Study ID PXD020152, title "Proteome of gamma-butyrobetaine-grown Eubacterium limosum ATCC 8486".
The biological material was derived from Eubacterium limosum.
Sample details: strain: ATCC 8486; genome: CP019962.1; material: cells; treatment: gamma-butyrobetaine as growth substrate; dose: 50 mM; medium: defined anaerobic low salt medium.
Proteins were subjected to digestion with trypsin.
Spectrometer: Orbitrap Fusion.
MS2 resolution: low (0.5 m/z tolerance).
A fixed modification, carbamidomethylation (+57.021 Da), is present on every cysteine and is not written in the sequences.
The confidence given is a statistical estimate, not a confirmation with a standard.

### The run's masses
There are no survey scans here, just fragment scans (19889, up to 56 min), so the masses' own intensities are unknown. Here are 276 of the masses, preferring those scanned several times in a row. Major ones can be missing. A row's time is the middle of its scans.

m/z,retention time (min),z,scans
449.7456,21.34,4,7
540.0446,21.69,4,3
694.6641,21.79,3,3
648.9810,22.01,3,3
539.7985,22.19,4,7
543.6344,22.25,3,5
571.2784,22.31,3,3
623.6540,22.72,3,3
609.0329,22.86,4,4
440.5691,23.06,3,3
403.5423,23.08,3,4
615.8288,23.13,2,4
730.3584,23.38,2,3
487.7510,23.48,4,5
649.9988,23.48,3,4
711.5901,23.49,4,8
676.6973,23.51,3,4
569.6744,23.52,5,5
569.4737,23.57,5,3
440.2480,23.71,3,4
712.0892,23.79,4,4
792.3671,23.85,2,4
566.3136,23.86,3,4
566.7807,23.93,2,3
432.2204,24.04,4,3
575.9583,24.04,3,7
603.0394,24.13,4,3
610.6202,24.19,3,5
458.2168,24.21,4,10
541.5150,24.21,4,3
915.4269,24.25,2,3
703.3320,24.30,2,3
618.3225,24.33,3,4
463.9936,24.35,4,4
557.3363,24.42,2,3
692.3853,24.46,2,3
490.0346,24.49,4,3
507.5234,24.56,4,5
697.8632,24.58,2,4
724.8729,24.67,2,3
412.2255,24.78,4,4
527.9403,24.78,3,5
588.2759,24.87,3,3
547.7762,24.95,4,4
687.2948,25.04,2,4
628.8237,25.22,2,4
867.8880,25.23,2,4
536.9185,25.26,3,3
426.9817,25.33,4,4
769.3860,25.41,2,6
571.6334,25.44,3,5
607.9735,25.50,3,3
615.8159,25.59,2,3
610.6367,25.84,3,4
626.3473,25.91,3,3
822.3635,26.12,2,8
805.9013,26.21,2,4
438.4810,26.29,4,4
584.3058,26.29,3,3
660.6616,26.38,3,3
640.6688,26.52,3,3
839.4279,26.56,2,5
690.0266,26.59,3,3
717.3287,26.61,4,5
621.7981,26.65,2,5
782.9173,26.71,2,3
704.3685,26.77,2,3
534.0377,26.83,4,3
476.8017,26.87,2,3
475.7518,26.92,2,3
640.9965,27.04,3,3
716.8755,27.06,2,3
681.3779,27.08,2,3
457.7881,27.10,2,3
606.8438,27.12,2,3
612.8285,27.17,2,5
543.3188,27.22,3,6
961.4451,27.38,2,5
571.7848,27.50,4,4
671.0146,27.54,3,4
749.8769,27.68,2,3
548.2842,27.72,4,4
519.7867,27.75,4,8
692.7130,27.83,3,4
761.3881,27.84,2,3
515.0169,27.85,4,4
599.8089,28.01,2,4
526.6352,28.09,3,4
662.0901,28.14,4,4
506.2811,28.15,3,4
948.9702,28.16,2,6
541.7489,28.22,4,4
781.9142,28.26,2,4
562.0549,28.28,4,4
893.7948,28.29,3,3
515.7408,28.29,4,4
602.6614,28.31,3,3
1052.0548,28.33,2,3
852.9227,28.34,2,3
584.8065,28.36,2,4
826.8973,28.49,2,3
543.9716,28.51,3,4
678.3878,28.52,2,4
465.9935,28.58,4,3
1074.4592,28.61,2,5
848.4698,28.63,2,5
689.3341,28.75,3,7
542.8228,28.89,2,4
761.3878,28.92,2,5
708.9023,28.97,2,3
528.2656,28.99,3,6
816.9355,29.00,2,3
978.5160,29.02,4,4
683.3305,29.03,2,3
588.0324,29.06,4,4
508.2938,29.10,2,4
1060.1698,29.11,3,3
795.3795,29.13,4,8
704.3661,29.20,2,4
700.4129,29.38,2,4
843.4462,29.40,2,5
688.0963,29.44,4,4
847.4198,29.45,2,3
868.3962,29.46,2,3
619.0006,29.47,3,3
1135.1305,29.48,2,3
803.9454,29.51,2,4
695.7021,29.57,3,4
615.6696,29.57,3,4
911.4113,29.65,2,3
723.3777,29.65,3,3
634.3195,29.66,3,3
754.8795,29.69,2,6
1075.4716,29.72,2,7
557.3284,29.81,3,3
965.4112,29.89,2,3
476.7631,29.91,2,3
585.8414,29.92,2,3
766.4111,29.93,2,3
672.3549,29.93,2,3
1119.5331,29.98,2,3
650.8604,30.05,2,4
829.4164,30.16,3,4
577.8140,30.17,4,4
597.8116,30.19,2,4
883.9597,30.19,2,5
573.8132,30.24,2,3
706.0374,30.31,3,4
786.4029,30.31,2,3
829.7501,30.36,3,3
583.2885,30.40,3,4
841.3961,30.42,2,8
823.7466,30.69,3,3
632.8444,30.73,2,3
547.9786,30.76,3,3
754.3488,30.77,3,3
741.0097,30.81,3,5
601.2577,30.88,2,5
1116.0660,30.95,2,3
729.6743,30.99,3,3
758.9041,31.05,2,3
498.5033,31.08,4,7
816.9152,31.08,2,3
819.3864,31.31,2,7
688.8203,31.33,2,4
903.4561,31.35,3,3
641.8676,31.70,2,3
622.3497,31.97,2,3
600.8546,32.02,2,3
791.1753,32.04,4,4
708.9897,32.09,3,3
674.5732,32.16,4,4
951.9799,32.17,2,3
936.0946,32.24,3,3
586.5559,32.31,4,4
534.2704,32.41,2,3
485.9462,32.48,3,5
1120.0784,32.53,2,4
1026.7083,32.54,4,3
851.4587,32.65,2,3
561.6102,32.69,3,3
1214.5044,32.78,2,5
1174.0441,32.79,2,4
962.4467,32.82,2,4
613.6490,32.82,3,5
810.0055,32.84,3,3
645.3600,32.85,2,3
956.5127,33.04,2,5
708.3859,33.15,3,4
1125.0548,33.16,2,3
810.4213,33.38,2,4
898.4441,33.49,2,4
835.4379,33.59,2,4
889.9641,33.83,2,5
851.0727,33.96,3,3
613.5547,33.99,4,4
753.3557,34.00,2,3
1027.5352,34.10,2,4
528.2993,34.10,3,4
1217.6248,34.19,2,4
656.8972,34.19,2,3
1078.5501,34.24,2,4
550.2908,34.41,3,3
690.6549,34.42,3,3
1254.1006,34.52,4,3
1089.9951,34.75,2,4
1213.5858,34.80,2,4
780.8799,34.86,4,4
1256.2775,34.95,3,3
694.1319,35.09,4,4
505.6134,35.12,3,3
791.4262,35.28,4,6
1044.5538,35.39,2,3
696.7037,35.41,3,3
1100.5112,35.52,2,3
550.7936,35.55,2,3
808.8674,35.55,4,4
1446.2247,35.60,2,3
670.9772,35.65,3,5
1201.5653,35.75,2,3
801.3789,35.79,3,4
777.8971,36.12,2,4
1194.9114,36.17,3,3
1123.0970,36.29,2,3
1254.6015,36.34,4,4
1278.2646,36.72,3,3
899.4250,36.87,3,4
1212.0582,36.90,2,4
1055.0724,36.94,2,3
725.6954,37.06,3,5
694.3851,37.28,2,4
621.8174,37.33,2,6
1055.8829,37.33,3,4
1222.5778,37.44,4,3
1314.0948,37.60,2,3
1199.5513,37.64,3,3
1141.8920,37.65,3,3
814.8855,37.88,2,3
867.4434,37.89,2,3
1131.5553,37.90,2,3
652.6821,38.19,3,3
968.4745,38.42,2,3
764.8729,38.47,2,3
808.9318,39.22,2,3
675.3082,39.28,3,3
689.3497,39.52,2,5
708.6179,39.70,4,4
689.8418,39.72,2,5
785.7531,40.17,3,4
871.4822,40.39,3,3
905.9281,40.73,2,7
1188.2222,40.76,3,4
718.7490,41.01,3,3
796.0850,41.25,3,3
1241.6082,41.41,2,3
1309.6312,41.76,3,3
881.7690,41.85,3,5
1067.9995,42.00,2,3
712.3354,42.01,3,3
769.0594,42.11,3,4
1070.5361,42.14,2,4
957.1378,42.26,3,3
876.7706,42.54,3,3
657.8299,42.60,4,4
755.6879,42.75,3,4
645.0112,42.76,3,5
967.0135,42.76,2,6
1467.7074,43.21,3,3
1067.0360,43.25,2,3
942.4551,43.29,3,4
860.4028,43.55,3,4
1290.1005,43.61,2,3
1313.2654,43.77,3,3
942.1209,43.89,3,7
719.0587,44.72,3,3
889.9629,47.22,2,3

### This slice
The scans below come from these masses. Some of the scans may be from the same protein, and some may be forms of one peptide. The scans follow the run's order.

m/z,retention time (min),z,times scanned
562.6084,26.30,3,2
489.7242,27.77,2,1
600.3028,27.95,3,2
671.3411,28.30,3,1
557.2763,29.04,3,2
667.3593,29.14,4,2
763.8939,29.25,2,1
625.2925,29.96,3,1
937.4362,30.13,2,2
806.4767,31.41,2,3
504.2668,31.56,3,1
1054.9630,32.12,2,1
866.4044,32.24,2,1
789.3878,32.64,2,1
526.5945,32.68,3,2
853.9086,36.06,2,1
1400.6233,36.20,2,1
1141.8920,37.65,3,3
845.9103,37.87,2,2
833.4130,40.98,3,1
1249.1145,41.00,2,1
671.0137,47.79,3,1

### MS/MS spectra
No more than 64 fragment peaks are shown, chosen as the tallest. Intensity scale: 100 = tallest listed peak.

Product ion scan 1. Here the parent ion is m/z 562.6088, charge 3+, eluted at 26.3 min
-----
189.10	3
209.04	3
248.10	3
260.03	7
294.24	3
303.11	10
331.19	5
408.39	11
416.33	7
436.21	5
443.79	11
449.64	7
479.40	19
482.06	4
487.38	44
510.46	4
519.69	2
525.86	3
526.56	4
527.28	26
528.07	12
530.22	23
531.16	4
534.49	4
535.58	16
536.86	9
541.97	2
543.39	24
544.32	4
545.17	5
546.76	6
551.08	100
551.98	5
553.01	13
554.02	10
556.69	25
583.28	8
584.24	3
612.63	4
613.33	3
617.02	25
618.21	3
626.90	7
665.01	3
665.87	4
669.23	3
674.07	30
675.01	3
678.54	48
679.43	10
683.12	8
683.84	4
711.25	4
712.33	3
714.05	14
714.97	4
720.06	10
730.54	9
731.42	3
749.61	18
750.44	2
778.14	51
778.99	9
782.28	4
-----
Putative peptide: EPLNM[Oxidation]QAAHDFIGAR (confident, 99%)
Marked peaks: y3 303.11, y4 416.33, y6 678.54, y7++ 408.39, y8++ 443.79, y9++ 479.40, y10++ 543.39, y11++ 617.02, y12++ 674.07, y13++ 730.54, y13+++ 487.38, b5-H2O 583.28, parent-H2O+++ 556.69, y6 M+1 679.43

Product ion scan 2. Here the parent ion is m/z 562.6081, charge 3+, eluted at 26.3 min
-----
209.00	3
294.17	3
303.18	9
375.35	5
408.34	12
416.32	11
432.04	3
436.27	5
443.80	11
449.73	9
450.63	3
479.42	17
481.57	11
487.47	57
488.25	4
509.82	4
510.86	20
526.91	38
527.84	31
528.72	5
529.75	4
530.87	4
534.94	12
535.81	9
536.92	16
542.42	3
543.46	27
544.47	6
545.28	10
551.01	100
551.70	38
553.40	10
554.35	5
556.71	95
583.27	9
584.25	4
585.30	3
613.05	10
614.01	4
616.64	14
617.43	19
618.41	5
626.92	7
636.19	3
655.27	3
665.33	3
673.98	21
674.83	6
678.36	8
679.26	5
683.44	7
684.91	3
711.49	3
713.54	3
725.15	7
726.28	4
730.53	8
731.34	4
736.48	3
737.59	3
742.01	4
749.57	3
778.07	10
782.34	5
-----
Same precursor as scan 1 and at about the same time. The peaks in common include scan 1's y7++, y8++, y9++, y10++, y11++, y12++, y13++ and y13+++.
Putative peptide: EPLNM[Oxidation]QAAHDFIGAR (confident, 99%)
Marked peaks: y3 303.18, y4 416.32, y6 678.36, y7++ 408.34, y8++ 443.80, y9++ 479.42, y10++ 543.46, y11++ 616.64, y12++ 673.98, y12+++ 449.73, y13++ 730.53, y13+++ 487.47, y5-H2O 545.28, b5-H2O 583.27, b10-H2O++ 553.40, parent-H2O+++ 556.71, y6 M+1 679.26

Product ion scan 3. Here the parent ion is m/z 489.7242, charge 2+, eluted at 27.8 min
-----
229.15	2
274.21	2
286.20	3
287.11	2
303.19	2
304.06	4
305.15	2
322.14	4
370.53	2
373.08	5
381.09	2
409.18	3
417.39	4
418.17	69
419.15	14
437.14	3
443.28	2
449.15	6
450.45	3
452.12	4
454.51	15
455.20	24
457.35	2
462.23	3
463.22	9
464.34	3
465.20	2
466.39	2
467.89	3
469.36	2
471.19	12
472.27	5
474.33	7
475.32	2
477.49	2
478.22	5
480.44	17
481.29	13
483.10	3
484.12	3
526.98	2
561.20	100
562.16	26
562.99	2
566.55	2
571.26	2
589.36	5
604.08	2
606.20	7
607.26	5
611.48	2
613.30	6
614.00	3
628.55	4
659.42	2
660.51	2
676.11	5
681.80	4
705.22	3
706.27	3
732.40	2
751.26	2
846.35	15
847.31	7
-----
Putative peptide: AMAVGMDAVN (confident, 98%)
Marked peaks: y4 418.17, y6 606.20, y7 705.22, b4 373.08, b6 561.20, b9 846.35, parent-H2O++ 480.44, y4 M+1 419.15, b6 M+1 562.16, b9 M+1 847.31

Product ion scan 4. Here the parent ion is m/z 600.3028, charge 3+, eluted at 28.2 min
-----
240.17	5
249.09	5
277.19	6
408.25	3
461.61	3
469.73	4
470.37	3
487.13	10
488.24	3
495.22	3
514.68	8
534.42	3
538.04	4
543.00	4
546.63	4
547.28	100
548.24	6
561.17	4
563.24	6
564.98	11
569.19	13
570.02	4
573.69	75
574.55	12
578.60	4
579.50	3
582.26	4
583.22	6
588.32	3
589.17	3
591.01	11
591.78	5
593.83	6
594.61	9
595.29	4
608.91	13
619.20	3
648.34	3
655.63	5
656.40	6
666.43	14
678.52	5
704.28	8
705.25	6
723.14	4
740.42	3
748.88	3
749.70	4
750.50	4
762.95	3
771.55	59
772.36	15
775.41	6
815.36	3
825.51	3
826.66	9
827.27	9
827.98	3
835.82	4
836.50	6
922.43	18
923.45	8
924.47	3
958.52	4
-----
Putative peptide: KEPLN[Deamidated]MQAAHDFIGAR (fairly confident, 90%) / KEPLNMQ[Deamidated]AAHDFIGAR (doubtful, 5%)
The fragments leave the site open.
Marked peaks (top candidate): y5 563.24, y7 815.36, y11++ 608.91, y12++ 666.43, y14++ 771.55, b5 583.22, b13++ 748.88, b2-H2O 240.17, parent-H2O+++ 594.61

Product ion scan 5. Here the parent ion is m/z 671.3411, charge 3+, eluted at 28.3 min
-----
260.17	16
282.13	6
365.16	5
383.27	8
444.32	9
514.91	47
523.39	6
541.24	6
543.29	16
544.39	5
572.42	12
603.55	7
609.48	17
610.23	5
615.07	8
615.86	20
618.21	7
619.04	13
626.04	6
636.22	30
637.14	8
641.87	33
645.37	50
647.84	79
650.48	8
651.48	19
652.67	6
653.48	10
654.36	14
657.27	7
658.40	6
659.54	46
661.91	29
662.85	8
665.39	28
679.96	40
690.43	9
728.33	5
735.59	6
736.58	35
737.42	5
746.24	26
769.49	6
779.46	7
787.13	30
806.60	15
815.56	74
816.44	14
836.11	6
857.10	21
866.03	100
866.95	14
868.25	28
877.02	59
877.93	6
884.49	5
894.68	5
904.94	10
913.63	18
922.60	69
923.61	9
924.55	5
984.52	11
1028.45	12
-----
Putative peptide: APLTGTIGASN[Deamidated]SGGHFGPELK (confident, 98%)
Marked peaks: y2 260.17, y5 543.29, y6 690.43, y8 884.49, y10 1028.45, y10++ 514.91, y11++ 572.42, y12++ 615.86, y13++ 651.48, y14++ 679.96, y15++ 736.58, y16++ 787.13, y17++ 815.56, y18++ 866.03, y19++ 922.60, y20+++ 647.84, b3 282.13, b4 383.27, b6 541.24, b7 654.36, b11 984.52, b15++ 661.91, b16++ 735.59, b19++ 877.02, y17-H2O++ 806.60, y18-H2O++ 857.10, y19-H2O++ 913.63, b4-H2O 365.16, b6-H2O 523.39, b7-H2O 636.22, parent-H2O+++ 665.39, y5 M+1 544.39, b7-H2O M+1 637.14

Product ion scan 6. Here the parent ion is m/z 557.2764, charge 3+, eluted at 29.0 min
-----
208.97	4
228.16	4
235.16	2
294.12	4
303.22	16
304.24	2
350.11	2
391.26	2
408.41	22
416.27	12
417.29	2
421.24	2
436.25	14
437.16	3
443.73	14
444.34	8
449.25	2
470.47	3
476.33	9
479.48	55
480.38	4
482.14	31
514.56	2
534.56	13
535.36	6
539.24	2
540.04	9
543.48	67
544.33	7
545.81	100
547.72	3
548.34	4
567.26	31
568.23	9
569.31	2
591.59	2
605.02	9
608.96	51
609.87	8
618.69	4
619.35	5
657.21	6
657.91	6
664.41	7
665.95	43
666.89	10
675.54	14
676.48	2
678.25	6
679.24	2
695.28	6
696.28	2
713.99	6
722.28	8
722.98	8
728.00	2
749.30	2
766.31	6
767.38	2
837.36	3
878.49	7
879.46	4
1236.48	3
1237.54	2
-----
Compared with scan 2, this peptide measures about 16.00 Da lighter. Shared peaks include that scan's y3, y4, y6, y7++, y8++, y9++ and y10++. Moved by the same mass, divided by the ion's charge: that scan's y11++ to 608.96, y12++ to 665.95, y13++ to 722.28, y13+++ to 482.14.
Putative peptide: EPLNMQAAHDFIGAR (confident, 99%)
Marked peaks: y3 303.22, y4 416.27, y6 678.25, y7++ 408.41, y8++ 443.73, y9++ 479.48, y10++ 543.48, y11++ 608.96, y12++ 665.95, y13++ 722.28, y13+++ 482.14, y2-H2O 228.16, y10-H2O++ 534.56, b4-H2O 436.25, b5-H2O 567.26, b6-H2O 695.28, b7-H2O 766.31, b8-H2O 837.36, b11-H2O 1236.48, b12-H2O++ 675.54, y4 M+1 417.29, b5-H2O M+1 568.23, y6 M+1 679.24

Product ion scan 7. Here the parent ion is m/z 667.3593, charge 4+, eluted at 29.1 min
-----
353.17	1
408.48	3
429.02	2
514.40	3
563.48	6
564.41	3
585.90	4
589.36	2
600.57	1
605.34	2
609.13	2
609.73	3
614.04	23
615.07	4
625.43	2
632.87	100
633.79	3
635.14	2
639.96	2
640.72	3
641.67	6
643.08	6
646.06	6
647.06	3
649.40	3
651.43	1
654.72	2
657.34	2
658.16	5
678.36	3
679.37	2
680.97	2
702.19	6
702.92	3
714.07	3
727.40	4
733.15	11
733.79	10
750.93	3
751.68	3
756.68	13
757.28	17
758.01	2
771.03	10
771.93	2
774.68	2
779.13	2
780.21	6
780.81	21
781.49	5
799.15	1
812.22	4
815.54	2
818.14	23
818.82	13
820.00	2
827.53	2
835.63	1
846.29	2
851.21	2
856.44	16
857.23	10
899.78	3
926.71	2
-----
Putative peptide: VDLAAGTIKKEPLNMQAAHDFIGAR (confident, 99%)
Marked peaks: y6 678.36, y14++ 771.03, y20+++ 733.15, y22+++ 780.81, y23+++ 818.14, y24+++ 856.44

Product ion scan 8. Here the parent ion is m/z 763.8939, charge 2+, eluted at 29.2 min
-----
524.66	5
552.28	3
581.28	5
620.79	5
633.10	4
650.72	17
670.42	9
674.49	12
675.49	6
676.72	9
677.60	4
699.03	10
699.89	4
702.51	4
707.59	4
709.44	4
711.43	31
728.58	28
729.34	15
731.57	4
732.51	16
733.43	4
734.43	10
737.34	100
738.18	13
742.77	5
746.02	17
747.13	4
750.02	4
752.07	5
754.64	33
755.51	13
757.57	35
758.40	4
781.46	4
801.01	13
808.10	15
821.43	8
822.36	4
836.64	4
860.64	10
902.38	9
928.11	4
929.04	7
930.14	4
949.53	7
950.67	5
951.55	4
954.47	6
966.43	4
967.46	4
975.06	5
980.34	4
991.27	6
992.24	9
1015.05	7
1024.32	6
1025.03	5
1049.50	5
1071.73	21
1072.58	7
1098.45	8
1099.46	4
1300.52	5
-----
Putative peptide: LLTTGLM[Oxidation]EAGYDVK (confident, 99%)
Marked peaks: y7 781.46, y10 1098.45, y12 1300.52, y12++ 650.72, b7-H2O 728.58, parent-H2O++ 754.64, y10 M+1 1099.46

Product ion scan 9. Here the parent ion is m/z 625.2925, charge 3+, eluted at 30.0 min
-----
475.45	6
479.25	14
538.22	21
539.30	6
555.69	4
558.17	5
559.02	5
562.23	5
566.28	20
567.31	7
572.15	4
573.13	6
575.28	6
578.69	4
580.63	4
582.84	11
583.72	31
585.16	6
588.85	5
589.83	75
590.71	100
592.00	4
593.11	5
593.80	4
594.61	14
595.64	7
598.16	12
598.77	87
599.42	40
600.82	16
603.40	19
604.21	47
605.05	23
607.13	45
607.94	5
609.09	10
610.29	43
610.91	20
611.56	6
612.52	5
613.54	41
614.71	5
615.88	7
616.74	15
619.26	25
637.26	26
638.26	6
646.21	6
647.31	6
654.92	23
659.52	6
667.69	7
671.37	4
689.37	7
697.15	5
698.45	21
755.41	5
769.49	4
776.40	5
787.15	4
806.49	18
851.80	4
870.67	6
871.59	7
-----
Putative peptide: MIFM[Oxidation]TGPLTGTAASCSGR (tentative, 60%) / M[Oxidation]IFMTGPLTGTAASCSGR (doubtful, 30%)
The fragments leave the site open.
Marked peaks (top candidate): y4 479.25, y5 566.28, y6 637.26, b11++ 583.72, b13++ 654.92, b14++ 698.45, b12-H2O++ 610.29, y5 M+1 567.31, y6 M+1 638.26

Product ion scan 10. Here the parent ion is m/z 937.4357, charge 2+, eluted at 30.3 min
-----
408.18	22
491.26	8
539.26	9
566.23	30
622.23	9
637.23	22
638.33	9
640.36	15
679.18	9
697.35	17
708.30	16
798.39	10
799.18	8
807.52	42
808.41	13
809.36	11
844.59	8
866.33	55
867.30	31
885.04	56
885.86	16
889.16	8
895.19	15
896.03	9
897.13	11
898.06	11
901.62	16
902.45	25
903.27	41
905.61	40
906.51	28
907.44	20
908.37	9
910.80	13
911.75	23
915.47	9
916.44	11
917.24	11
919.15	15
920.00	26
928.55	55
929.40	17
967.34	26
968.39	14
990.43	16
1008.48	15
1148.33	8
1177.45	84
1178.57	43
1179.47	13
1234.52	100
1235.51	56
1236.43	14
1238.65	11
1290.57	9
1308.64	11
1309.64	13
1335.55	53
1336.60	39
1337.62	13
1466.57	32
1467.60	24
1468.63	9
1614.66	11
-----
Putative peptide: M[Oxidation]IFMTGPLTGTAASCSGR (confident, 99%)
Marked peaks: y5 566.23, y6 637.23, y7 708.30, y8 809.36, y9 866.33, y10 967.34, y12 1177.45, y13 1234.52, y14 1335.55, y15 1466.57, y16++ 807.52, b3 408.18, b4 539.26, b5 640.36, b6 697.35, b8 907.44, b9 1008.48, b13 1308.64, b5-H2O 622.23, b6-H2O 679.18, b9-H2O 990.43, b13-H2O 1290.57, a16 1614.66, parent-H2O++ 928.55, y6 M+1 638.33, y9 M+1 867.30, b8 M+1 908.37, y10 M+1 968.39, y12 M+1 1178.57, y13 M+1 1235.51, y14 M+1 1336.60, y15 M+1 1467.60

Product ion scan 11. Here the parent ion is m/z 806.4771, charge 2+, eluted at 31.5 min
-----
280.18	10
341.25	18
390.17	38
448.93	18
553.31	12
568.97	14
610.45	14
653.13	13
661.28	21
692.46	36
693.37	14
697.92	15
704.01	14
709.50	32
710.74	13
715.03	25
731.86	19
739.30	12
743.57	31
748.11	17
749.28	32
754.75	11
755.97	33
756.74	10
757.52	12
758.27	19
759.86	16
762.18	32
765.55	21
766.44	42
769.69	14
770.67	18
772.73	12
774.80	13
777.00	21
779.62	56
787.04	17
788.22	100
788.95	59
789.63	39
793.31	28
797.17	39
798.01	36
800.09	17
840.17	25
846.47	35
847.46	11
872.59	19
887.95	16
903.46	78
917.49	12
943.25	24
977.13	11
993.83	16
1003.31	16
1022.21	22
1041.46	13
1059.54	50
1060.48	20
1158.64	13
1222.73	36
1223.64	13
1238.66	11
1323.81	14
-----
Putative peptide: NILLVGVGGQGTITAAK (confident, 99%)
Marked peaks: y4 390.17, y7 661.28, y9 846.47, y10 903.46, y12 1059.54, y13 1158.64, b3 341.25, b5 553.31, b6 610.45, b7 709.50, b8 766.44, b13 1222.73, b14 1323.81, b7-NH3 692.46, parent-H2O++ 797.17, b7-NH3 M+1 693.37, y9 M+1 847.46, y12 M+1 1060.48, b13 M+1 1223.64

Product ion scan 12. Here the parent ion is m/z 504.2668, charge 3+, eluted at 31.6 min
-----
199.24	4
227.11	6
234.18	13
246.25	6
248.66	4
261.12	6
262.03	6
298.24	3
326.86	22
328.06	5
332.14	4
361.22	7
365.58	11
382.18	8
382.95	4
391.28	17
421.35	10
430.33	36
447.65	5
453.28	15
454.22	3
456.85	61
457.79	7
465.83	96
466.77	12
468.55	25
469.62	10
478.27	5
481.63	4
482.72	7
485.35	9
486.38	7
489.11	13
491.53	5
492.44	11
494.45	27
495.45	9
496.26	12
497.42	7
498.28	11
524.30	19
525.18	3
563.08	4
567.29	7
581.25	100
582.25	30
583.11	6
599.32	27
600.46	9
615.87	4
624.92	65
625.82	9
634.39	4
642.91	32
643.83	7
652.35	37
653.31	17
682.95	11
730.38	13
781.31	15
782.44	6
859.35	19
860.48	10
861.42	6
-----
Putative peptide: LLTTGLMEAGYDVK (confident, 99%)
Marked peaks: y2 246.25, y3 361.22, y4 524.30, y5 581.25, y6 652.35, y6++ 326.86, y7 781.31, y7++ 391.28, y8++ 456.85, y12++ 642.91, b2 227.11, b6 599.32, b7 730.38, b7++ 365.58, b8 859.35, b8++ 430.33, b9++ 465.83, b10++ 494.45, b13++ 682.95, b8-H2O++ 421.35, b10-H2O++ 485.35, a2 199.24, parent-H2O+++ 498.28, y4 M+1 525.18, y5 M+1 582.25, b6 M+1 600.46, y6 M+1 653.31, y7 M+1 782.44, b8 M+1 860.48

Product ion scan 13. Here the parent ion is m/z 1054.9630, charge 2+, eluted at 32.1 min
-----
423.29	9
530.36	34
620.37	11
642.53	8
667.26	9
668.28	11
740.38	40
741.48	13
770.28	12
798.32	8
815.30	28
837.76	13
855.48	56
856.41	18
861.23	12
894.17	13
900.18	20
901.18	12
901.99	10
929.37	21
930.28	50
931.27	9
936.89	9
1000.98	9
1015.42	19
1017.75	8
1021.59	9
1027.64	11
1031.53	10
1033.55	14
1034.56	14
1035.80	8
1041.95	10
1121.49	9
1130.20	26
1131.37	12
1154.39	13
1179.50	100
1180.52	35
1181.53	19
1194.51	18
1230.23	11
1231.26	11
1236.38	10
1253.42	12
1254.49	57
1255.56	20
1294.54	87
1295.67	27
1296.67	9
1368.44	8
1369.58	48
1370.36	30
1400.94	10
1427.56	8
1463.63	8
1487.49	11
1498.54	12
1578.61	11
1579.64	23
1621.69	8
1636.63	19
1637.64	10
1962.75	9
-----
Putative peptide: not identified

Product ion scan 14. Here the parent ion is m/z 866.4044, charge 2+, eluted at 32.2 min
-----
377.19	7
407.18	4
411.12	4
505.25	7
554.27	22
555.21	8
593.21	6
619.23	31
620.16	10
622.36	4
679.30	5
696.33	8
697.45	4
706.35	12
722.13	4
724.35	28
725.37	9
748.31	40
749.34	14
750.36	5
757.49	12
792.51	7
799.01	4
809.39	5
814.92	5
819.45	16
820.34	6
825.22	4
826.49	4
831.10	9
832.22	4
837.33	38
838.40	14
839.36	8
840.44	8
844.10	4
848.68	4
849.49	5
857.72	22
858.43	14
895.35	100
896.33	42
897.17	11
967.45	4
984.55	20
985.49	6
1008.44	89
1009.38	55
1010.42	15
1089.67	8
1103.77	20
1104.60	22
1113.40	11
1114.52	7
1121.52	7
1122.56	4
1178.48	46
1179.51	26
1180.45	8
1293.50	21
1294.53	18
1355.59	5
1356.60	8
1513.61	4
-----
Putative peptide: FAGYDGIIFENQSDR (confident, 99%)
Marked peaks: y3 377.19, y4 505.25, y5 619.23, y6 748.31, y7 895.35, y8 1008.44, y9 1121.52, y10 1178.48, y11 1293.50, y13 1513.61, y13++ 757.49, b5 554.27, b7 724.35, b8 837.33, b9 984.55, b10 1113.40, b12 1355.59, y9-NH3 1104.60, b6-H2O 593.21, b7-H2O 706.35, b8-H2O 819.45, a4 411.12, a7 696.33, a8 809.39, b5 M+1 555.21, y5 M+1 620.16, b7 M+1 725.37, y6 M+1 749.34, b8-H2O M+1 820.34, b8 M+1 838.40, y7 M+1 896.33, b9 M+1 985.49, y8 M+1 1009.38, b10 M+1 1114.52, y9 M+1 1122.56, y10 M+1 1179.51, y11 M+1 1294.53

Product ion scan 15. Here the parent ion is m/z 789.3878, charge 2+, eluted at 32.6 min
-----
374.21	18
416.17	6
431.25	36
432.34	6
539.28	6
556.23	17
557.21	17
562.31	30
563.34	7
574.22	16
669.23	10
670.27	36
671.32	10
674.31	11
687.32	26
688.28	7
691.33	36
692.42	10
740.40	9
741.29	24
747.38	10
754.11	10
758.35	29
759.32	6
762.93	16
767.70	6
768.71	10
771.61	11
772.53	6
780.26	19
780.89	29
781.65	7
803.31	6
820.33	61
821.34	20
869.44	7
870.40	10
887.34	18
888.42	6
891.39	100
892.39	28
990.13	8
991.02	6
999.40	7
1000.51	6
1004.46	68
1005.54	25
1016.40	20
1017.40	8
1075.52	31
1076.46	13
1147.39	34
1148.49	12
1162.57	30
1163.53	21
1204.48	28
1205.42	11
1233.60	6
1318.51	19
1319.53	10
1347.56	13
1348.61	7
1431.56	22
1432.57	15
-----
Putative peptide: VMNASALAEEMGNLK (confident, 99%)
Marked peaks: y3 374.21, y4 431.25, y5 562.31, y6 691.33, y7 820.33, y8 891.39, y9 1004.46, y10 1075.52, y11 1162.57, y12 1233.60, y13 1347.56, b4 416.17, b6 574.22, b7 687.32, b8 758.35, b9 887.34, b10 1016.40, b11 1147.39, b12 1204.48, b13 1318.51, b14 1431.56, y7-NH3 803.31, b6-H2O 556.23, b7-H2O 669.23, b7-NH3 670.27, b8-NH3 741.29, b9-H2O 869.44, b9-NH3 870.40, b10-NH3 999.40, y6-NH3 or y13++ 674.31, parent-H2O++ 780.26, y4 M+1 432.34, y5 M+1 563.34, b7-NH3 M+1 671.32, b7 M+1 688.28, y6 M+1 692.42, b8 M+1 759.32, y7 M+1 821.34, b9 M+1 888.42, y8 M+1 892.39, y9 M+1 1005.54, b10 M+1 1017.40, y10 M+1 1076.46, b11 M+1 1148.49, y11 M+1 1163.53, b12 M+1 1205.42, b13 M+1 1319.53, y13 M+1 1348.61, b14 M+1 1432.57

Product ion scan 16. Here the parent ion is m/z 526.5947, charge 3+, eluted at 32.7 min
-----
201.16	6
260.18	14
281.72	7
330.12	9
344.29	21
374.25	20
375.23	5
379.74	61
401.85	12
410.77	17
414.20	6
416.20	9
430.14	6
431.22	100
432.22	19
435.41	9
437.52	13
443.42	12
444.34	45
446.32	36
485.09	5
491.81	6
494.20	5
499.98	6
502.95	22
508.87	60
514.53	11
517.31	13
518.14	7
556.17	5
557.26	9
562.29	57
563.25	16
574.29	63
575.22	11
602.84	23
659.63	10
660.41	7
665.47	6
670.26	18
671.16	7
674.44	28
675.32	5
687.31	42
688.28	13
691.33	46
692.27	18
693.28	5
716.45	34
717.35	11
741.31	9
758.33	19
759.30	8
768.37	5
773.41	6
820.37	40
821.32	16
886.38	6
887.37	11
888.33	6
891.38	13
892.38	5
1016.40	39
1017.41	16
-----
The same neutral mass as scan 15, in a different charge state and at about the same time. The peaks in common include that scan's b9, b10, y3, y4, y5, y6, y7 and y8.
Putative peptide: VMNASALAEEMGNLK (confident, 99%)
Marked peaks: y2 260.18, y3 374.25, y4 431.22, y5 562.29, y5++ 281.72, y6 691.33, y7 820.37, y7++ 410.77, y8 891.38, y8++ 446.32, y9++ 502.95, y13++ 674.44, b4 416.20, b7 687.31, b7++ 344.29, b8 758.33, b8++ 379.74, b9 887.37, b9++ 444.34, b10 1016.40, b10++ 508.87, b12++ 602.84, b13++ 659.63, b14++ 716.45, y4-NH3 414.20, y7-H2O++ 401.85, y13-H2O++ 665.47, b6-H2O 556.17, b6-NH3 557.26, b7-NH3 670.26, b8-NH3 741.31, b9-H2O++ 435.41, b6 or b11++ 574.29, y3 M+1 375.23, y4 M+1 432.22, y5 M+1 563.25, b7-NH3 M+1 671.16, b7 M+1 688.28, y6 M+1 692.27, b8 M+1 759.30, y7 M+1 821.32, b9 M+1 888.33, y8 M+1 892.38, b10 M+1 1017.41

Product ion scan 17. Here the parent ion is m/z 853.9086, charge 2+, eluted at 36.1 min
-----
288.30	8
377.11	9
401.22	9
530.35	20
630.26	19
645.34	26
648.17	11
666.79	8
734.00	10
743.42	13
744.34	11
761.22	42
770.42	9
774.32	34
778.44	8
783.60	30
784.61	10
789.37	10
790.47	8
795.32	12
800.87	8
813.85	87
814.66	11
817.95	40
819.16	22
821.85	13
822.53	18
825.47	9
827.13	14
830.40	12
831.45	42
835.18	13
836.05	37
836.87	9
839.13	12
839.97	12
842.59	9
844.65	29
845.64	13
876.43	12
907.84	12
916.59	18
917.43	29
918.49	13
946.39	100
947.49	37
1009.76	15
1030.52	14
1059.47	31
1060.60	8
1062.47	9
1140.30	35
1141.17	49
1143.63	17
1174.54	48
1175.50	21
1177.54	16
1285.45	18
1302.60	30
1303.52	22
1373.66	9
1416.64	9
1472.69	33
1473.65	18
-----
Putative peptide: SM[Oxidation]GLQDIDWDEIIR (confident, 99%)
Marked peaks: y2 288.30, y3 401.22, y5 645.34, y6 831.45, y7 946.39, y8 1059.47, y9 1174.54, y10 1302.60, y12 1472.69, b6 648.17, b7 761.22, b8 876.43, b9 1062.47, b10 1177.54, b6-H2O 630.26, a4 377.11, y4 or y8++ 530.35, y7 M+1 947.49, y8 M+1 1060.60, y9 M+1 1175.50, y10 M+1 1303.52, y12 M+1 1473.65

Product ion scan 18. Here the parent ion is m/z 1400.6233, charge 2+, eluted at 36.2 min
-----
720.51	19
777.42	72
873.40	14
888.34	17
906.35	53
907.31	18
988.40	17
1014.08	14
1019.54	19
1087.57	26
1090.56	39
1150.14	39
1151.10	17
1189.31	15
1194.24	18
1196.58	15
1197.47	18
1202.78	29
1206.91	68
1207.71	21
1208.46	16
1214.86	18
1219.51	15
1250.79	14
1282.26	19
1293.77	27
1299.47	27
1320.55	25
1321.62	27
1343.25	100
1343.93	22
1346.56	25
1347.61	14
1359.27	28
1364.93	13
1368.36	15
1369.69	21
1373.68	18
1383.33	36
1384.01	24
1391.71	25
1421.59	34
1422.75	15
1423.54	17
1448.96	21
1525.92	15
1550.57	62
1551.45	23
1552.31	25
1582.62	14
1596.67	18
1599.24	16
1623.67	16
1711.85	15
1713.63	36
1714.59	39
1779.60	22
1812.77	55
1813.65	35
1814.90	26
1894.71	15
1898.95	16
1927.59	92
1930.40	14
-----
Putative peptide: DASDLWGKDVYETTEALEGACGEGAR (confident, 99%)
Marked peaks: y7 720.51, y8 777.42, y9 906.35, y10 1019.54, y11 1090.56, y12 1219.51, y13 1320.55, y14 1421.59, y15 1550.57, y16 1713.63, y17 1812.77, y18 1927.59, y21++ 1150.14, y22++ 1206.91, y25++ 1343.25, b8 873.40, b9 988.40, b10 1087.57, b17 1894.71, y9-H2O 888.34, parent-H2O++ 1391.71, y9 M+1 907.31, y14 M+1 1422.75, y15 M+1 1551.45, y16 M+1 1714.59, y17 M+1 1813.65

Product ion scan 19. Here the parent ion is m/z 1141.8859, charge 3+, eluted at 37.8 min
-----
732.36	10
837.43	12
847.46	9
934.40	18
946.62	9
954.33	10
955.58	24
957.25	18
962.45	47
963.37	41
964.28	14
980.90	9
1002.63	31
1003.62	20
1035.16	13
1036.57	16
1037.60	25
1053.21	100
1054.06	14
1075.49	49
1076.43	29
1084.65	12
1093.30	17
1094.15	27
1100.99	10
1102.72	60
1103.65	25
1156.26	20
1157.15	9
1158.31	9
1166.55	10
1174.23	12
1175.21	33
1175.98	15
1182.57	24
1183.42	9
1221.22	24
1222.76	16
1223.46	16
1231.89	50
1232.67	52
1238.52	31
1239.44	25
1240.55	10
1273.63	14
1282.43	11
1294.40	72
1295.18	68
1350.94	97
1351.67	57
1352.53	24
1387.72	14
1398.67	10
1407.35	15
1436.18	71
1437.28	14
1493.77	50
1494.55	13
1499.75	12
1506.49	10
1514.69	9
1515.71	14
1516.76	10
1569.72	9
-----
Putative peptide: FAGYDGIIFENQSDRPVYLYIN[Deamidated]DDTVELR (confident, 98%)
Marked peaks: y6 732.36, y7 847.46, y8 962.45, y9 1075.49, y10 1238.52, y11 1351.67, y12 1514.69, y15++ 934.40, y17++ 1035.16, y19++ 1156.26, y21++ 1294.40, y22++ 1350.94, y23++ 1407.35, y24++ 1436.18, b8 837.43, b17++ 955.58, b20++ 1175.21, b21++ 1231.89, b17-H2O++ 946.62, b19-H2O++ 1084.65, b21-H2O++ 1222.76, y9 M+1 1076.43, y10 M+1 1239.44, y11 M+1 1352.53

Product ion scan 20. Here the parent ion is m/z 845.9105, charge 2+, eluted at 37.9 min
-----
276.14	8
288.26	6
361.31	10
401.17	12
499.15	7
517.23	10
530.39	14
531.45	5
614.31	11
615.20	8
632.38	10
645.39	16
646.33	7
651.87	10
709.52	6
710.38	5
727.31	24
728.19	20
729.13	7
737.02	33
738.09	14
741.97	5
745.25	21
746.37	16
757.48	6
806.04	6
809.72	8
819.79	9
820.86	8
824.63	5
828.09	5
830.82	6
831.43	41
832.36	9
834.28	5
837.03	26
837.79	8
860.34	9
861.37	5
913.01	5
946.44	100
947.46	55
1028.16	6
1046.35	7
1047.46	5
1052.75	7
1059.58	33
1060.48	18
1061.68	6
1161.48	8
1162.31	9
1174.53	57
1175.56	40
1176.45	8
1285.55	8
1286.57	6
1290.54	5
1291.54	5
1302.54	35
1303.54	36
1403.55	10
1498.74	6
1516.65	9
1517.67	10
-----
Against scan 17, this peptide measures about 16.00 Da lighter. Recurring here: scan 17's y2, y3, y5, y6, y7, y8, y9 and y10. Shifted by that mass: that scan's b6 to 632.38, b7 to 745.25, b8 to 860.34, b9 to 1046.35, b10 to 1161.48.
Putative peptide: SMGLQDIDWDEIIR (confident, 99%)
Marked peaks: y2 288.26, y3 401.17, y4 530.39, y5 645.39, y6 831.43, y7 946.44, y8 1059.58, y9 1174.53, y10 1302.54, y10++ 651.87, y12++ 737.02, b3 276.14, b5 517.23, b6 632.38, b7 745.25, b8 860.34, b9 1046.35, b10 1161.48, b11 1290.54, b12 1403.55, b13 1516.65, y10-NH3 1285.55, b5-H2O 499.15, b6-H2O 614.31, b7-H2O 727.31, b13-H2O 1498.74, a4 361.31, parent-H2O++ 837.03, y4 M+1 531.45, y5 M+1 646.33, y6 M+1 832.36, b8 M+1 861.37, y7 M+1 947.46, b9 M+1 1047.46, y8 M+1 1060.48, y9 M+1 1175.56, y10-NH3 M+1 1286.57, b11 M+1 1291.54

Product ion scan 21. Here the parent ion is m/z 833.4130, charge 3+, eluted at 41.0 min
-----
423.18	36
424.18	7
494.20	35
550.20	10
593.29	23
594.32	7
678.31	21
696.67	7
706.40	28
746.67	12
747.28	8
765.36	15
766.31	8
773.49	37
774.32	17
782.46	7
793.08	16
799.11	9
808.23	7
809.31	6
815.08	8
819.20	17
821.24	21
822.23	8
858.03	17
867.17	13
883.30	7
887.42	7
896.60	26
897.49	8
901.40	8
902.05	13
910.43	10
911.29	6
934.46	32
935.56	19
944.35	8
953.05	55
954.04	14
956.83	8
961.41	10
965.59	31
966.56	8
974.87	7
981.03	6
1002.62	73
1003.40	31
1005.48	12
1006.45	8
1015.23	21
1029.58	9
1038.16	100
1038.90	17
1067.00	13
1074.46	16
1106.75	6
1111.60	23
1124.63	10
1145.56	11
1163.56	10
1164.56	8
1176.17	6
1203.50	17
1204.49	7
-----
Putative peptide: YGDDVQSPVIEMGTADIIVAFEK picked at isotope +1 (confident, 99%)
Marked peaks: y3 423.18, y4 494.20, y5 593.29, y6 706.40, y8 934.46, y9 1005.48, y11 1163.56, y16++ 867.17, y17++ 910.43, b5 550.20, b6 678.31, b7 765.36, b9 961.41, b10 1074.46, b11 1203.50, b15++ 782.46, b17++ 896.60, b18++ 953.05, b19++ 1002.62, b20++ 1038.16, b21++ 1111.60, b22++ 1176.17, y11-H2O 1145.56, y16-H2O++ 858.03, y17-H2O++ 901.40, y18-H2O++ 965.59, b15-H2O++ 773.49, b17-H2O++ 887.42, b7-H2O or b14++ 747.28, y3 M+1 424.18, y5 M+1 594.32, b7 M+1 766.31, y8 M+1 935.56, y9 M+1 1006.45, y11 M+1 1164.56, b11 M+1 1204.49

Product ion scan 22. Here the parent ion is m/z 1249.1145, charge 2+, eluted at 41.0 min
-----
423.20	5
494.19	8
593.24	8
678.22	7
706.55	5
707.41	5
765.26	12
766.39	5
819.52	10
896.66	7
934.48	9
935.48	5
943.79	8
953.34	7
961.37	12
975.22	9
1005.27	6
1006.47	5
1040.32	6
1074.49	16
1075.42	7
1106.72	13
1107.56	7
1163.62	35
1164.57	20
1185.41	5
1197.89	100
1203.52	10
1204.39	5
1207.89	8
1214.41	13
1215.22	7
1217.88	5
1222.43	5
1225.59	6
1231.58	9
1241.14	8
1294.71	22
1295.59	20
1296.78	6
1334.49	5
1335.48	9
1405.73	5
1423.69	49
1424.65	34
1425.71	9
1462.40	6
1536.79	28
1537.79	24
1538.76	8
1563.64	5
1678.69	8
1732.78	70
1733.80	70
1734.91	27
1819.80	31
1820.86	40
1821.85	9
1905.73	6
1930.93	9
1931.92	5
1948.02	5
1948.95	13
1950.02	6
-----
Putative peptide: YGDDVQSPVIEMGTADIIVAFEK (confident, 99%)
Marked peaks: y4 494.19, y5 593.24, y6 706.55, y7 819.52, y8 934.48, y10 1106.72, y11 1163.62, y12 1294.71, y13 1423.69, y14 1536.79, y16 1732.78, y17 1819.80, y18 1948.02, b6 678.22, b7 765.26, b9 961.37, b10 1074.49, b11 1203.52, b12 1334.49, b15 1563.64, b16 1678.69, y13-H2O 1405.73, y18-NH3 1930.93, b11-H2O 1185.41, b7 M+1 766.39, y8 M+1 935.48, b10 M+1 1075.42, y10 M+1 1107.56, y11 M+1 1164.57, b11 M+1 1204.39, y12 M+1 1295.59, y13 M+1 1424.65, y14 M+1 1537.79, y16 M+1 1733.80, y17 M+1 1820.86, y18-NH3 M+1 1931.92

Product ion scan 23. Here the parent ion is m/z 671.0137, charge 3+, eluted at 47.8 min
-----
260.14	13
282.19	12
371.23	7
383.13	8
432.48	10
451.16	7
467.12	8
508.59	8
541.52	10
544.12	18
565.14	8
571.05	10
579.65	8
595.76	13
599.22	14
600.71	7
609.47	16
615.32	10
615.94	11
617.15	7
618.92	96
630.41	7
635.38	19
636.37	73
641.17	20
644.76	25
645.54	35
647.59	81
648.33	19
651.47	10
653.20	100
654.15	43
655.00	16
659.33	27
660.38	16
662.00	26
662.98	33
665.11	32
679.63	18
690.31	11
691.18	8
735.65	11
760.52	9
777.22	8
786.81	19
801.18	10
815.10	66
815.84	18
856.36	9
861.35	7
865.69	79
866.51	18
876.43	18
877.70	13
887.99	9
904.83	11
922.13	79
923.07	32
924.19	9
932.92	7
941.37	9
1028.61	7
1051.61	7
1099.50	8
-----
Relative to scan 5, this peptide measures about 0.98 Da lighter. Shared peaks include that scan's y6, y10, y14++, y16++, y17++, y18++, y19++ and y20+++.
Putative peptide: APLTGTIGASNSGGHFGPELK (confident, 99%)
Marked peaks: y2 260.14, y6 690.31, y9 941.37, y10 1028.61, y14++ 679.63, y16++ 786.81, y17++ 815.10, y18++ 865.69, y19++ 922.13, y20+++ 647.59, b3 282.19, b4 383.13, b19++ 876.43, b20++ 932.92, y3-H2O 371.23, b7-H2O 636.37, y12++ or y19+++ 615.32, parent-H2O+++ 665.11

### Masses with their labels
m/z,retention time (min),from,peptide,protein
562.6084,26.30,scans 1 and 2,EPLNM[Oxidation]QAAHDFIGAR,Aldehyde ferredoxin oxidoreductase (A0AAC9W3R8)
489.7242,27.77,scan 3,AMAVGMDAVN,Indolepyruvate oxidoreductase subunit beta (A0AAC9W4G2)
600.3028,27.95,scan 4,KEPLN[Deamidated]MQAAHDFIGAR (site uncertain),Aldehyde ferredoxin oxidoreductase (A0AAC9W3R8)
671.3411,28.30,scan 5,APLTGTIGASN[Deamidated]SGGHFGPELK,Aldehyde ferredoxin oxidoreductase (A0AAC9W3R8)
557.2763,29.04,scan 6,EPLNMQAAHDFIGAR,Aldehyde ferredoxin oxidoreductase (A0AAC9W3R8)
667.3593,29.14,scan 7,VDLAAGTIKKEPLNMQAAHDFIGAR,Aldehyde ferredoxin oxidoreductase (A0AAC9W3R8)
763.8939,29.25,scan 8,LLTTGLM[Oxidation]EAGYDVK,Indolepyruvate oxidoreductase subunit beta (A0AAC9W4G2)
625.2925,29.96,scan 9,MIFM[Oxidation]TGPLTGTAASCSGR (site uncertain),Aldehyde ferredoxin oxidoreductase (A0AAC9W3R8)
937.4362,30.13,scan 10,M[Oxidation]IFMTGPLTGTAASCSGR,Aldehyde ferredoxin oxidoreductase (A0AAC9W3R8)
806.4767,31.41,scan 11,NILLVGVGGQGTITAAK,Indolepyruvate oxidoreductase subunit beta (A0AAC9W4G2)
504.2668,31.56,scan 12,LLTTGLMEAGYDVK,Indolepyruvate oxidoreductase subunit beta (A0AAC9W4G2)
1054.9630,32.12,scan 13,unassigned,-
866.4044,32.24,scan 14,FAGYDGIIFENQSDR,Aldehyde ferredoxin oxidoreductase (A0AAC9W3R8)
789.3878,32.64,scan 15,VMNASALAEEMGNLK,Indolepyruvate oxidoreductase subunit beta (A0AAC9W4G2)
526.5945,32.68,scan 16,VMNASALAEEMGNLK,Indolepyruvate oxidoreductase subunit beta (A0AAC9W4G2)
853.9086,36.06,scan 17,SM[Oxidation]GLQDIDWDEIIR,Indolepyruvate oxidoreductase subunit beta (A0AAC9W4G2)
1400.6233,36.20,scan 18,DASDLWGKDVYETTEALEGACGEGAR,Aldehyde ferredoxin oxidoreductase (A0AAC9W3R8)
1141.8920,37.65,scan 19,FAGYDGIIFENQSDRPVYLYIN[Deamidated]DDTVELR,Aldehyde ferredoxin oxidoreductase (A0AAC9W3R8)
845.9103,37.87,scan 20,SMGLQDIDWDEIIR,Indolepyruvate oxidoreductase subunit beta (A0AAC9W4G2)
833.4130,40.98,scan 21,YGDDVQSPVIEMGTADIIVAFEK picked at isotope +1,Indolepyruvate oxidoreductase subunit beta (A0AAC9W4G2)
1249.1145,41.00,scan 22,YGDDVQSPVIEMGTADIIVAFEK,Indolepyruvate oxidoreductase subunit beta (A0AAC9W4G2)
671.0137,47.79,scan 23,APLTGTIGASNSGGHFGPELK,Aldehyde ferredoxin oxidoreductase (A0AAC9W3R8)

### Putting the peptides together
- Scans 1, 2, 4, 5, 6, 7, 9, 10, 14, 18, 19 and 23: 8 peptides of Aldehyde ferredoxin oxidoreductase (B2M23_16025, A0AAC9W3R8). These scans cover residues 11-35, 59-76 and 83-158 of its 598 residues.
- Scans 3, 8, 11, 12, 15, 16, 17, 20, 21 and 22: 6 peptides of Indolepyruvate oxidoreductase subunit beta (B2M23_17050, A0AAC9W4G2). These scans cover residues 5-35, 55-77, 128-142, 155-168 and 182-191 of its 191 residues.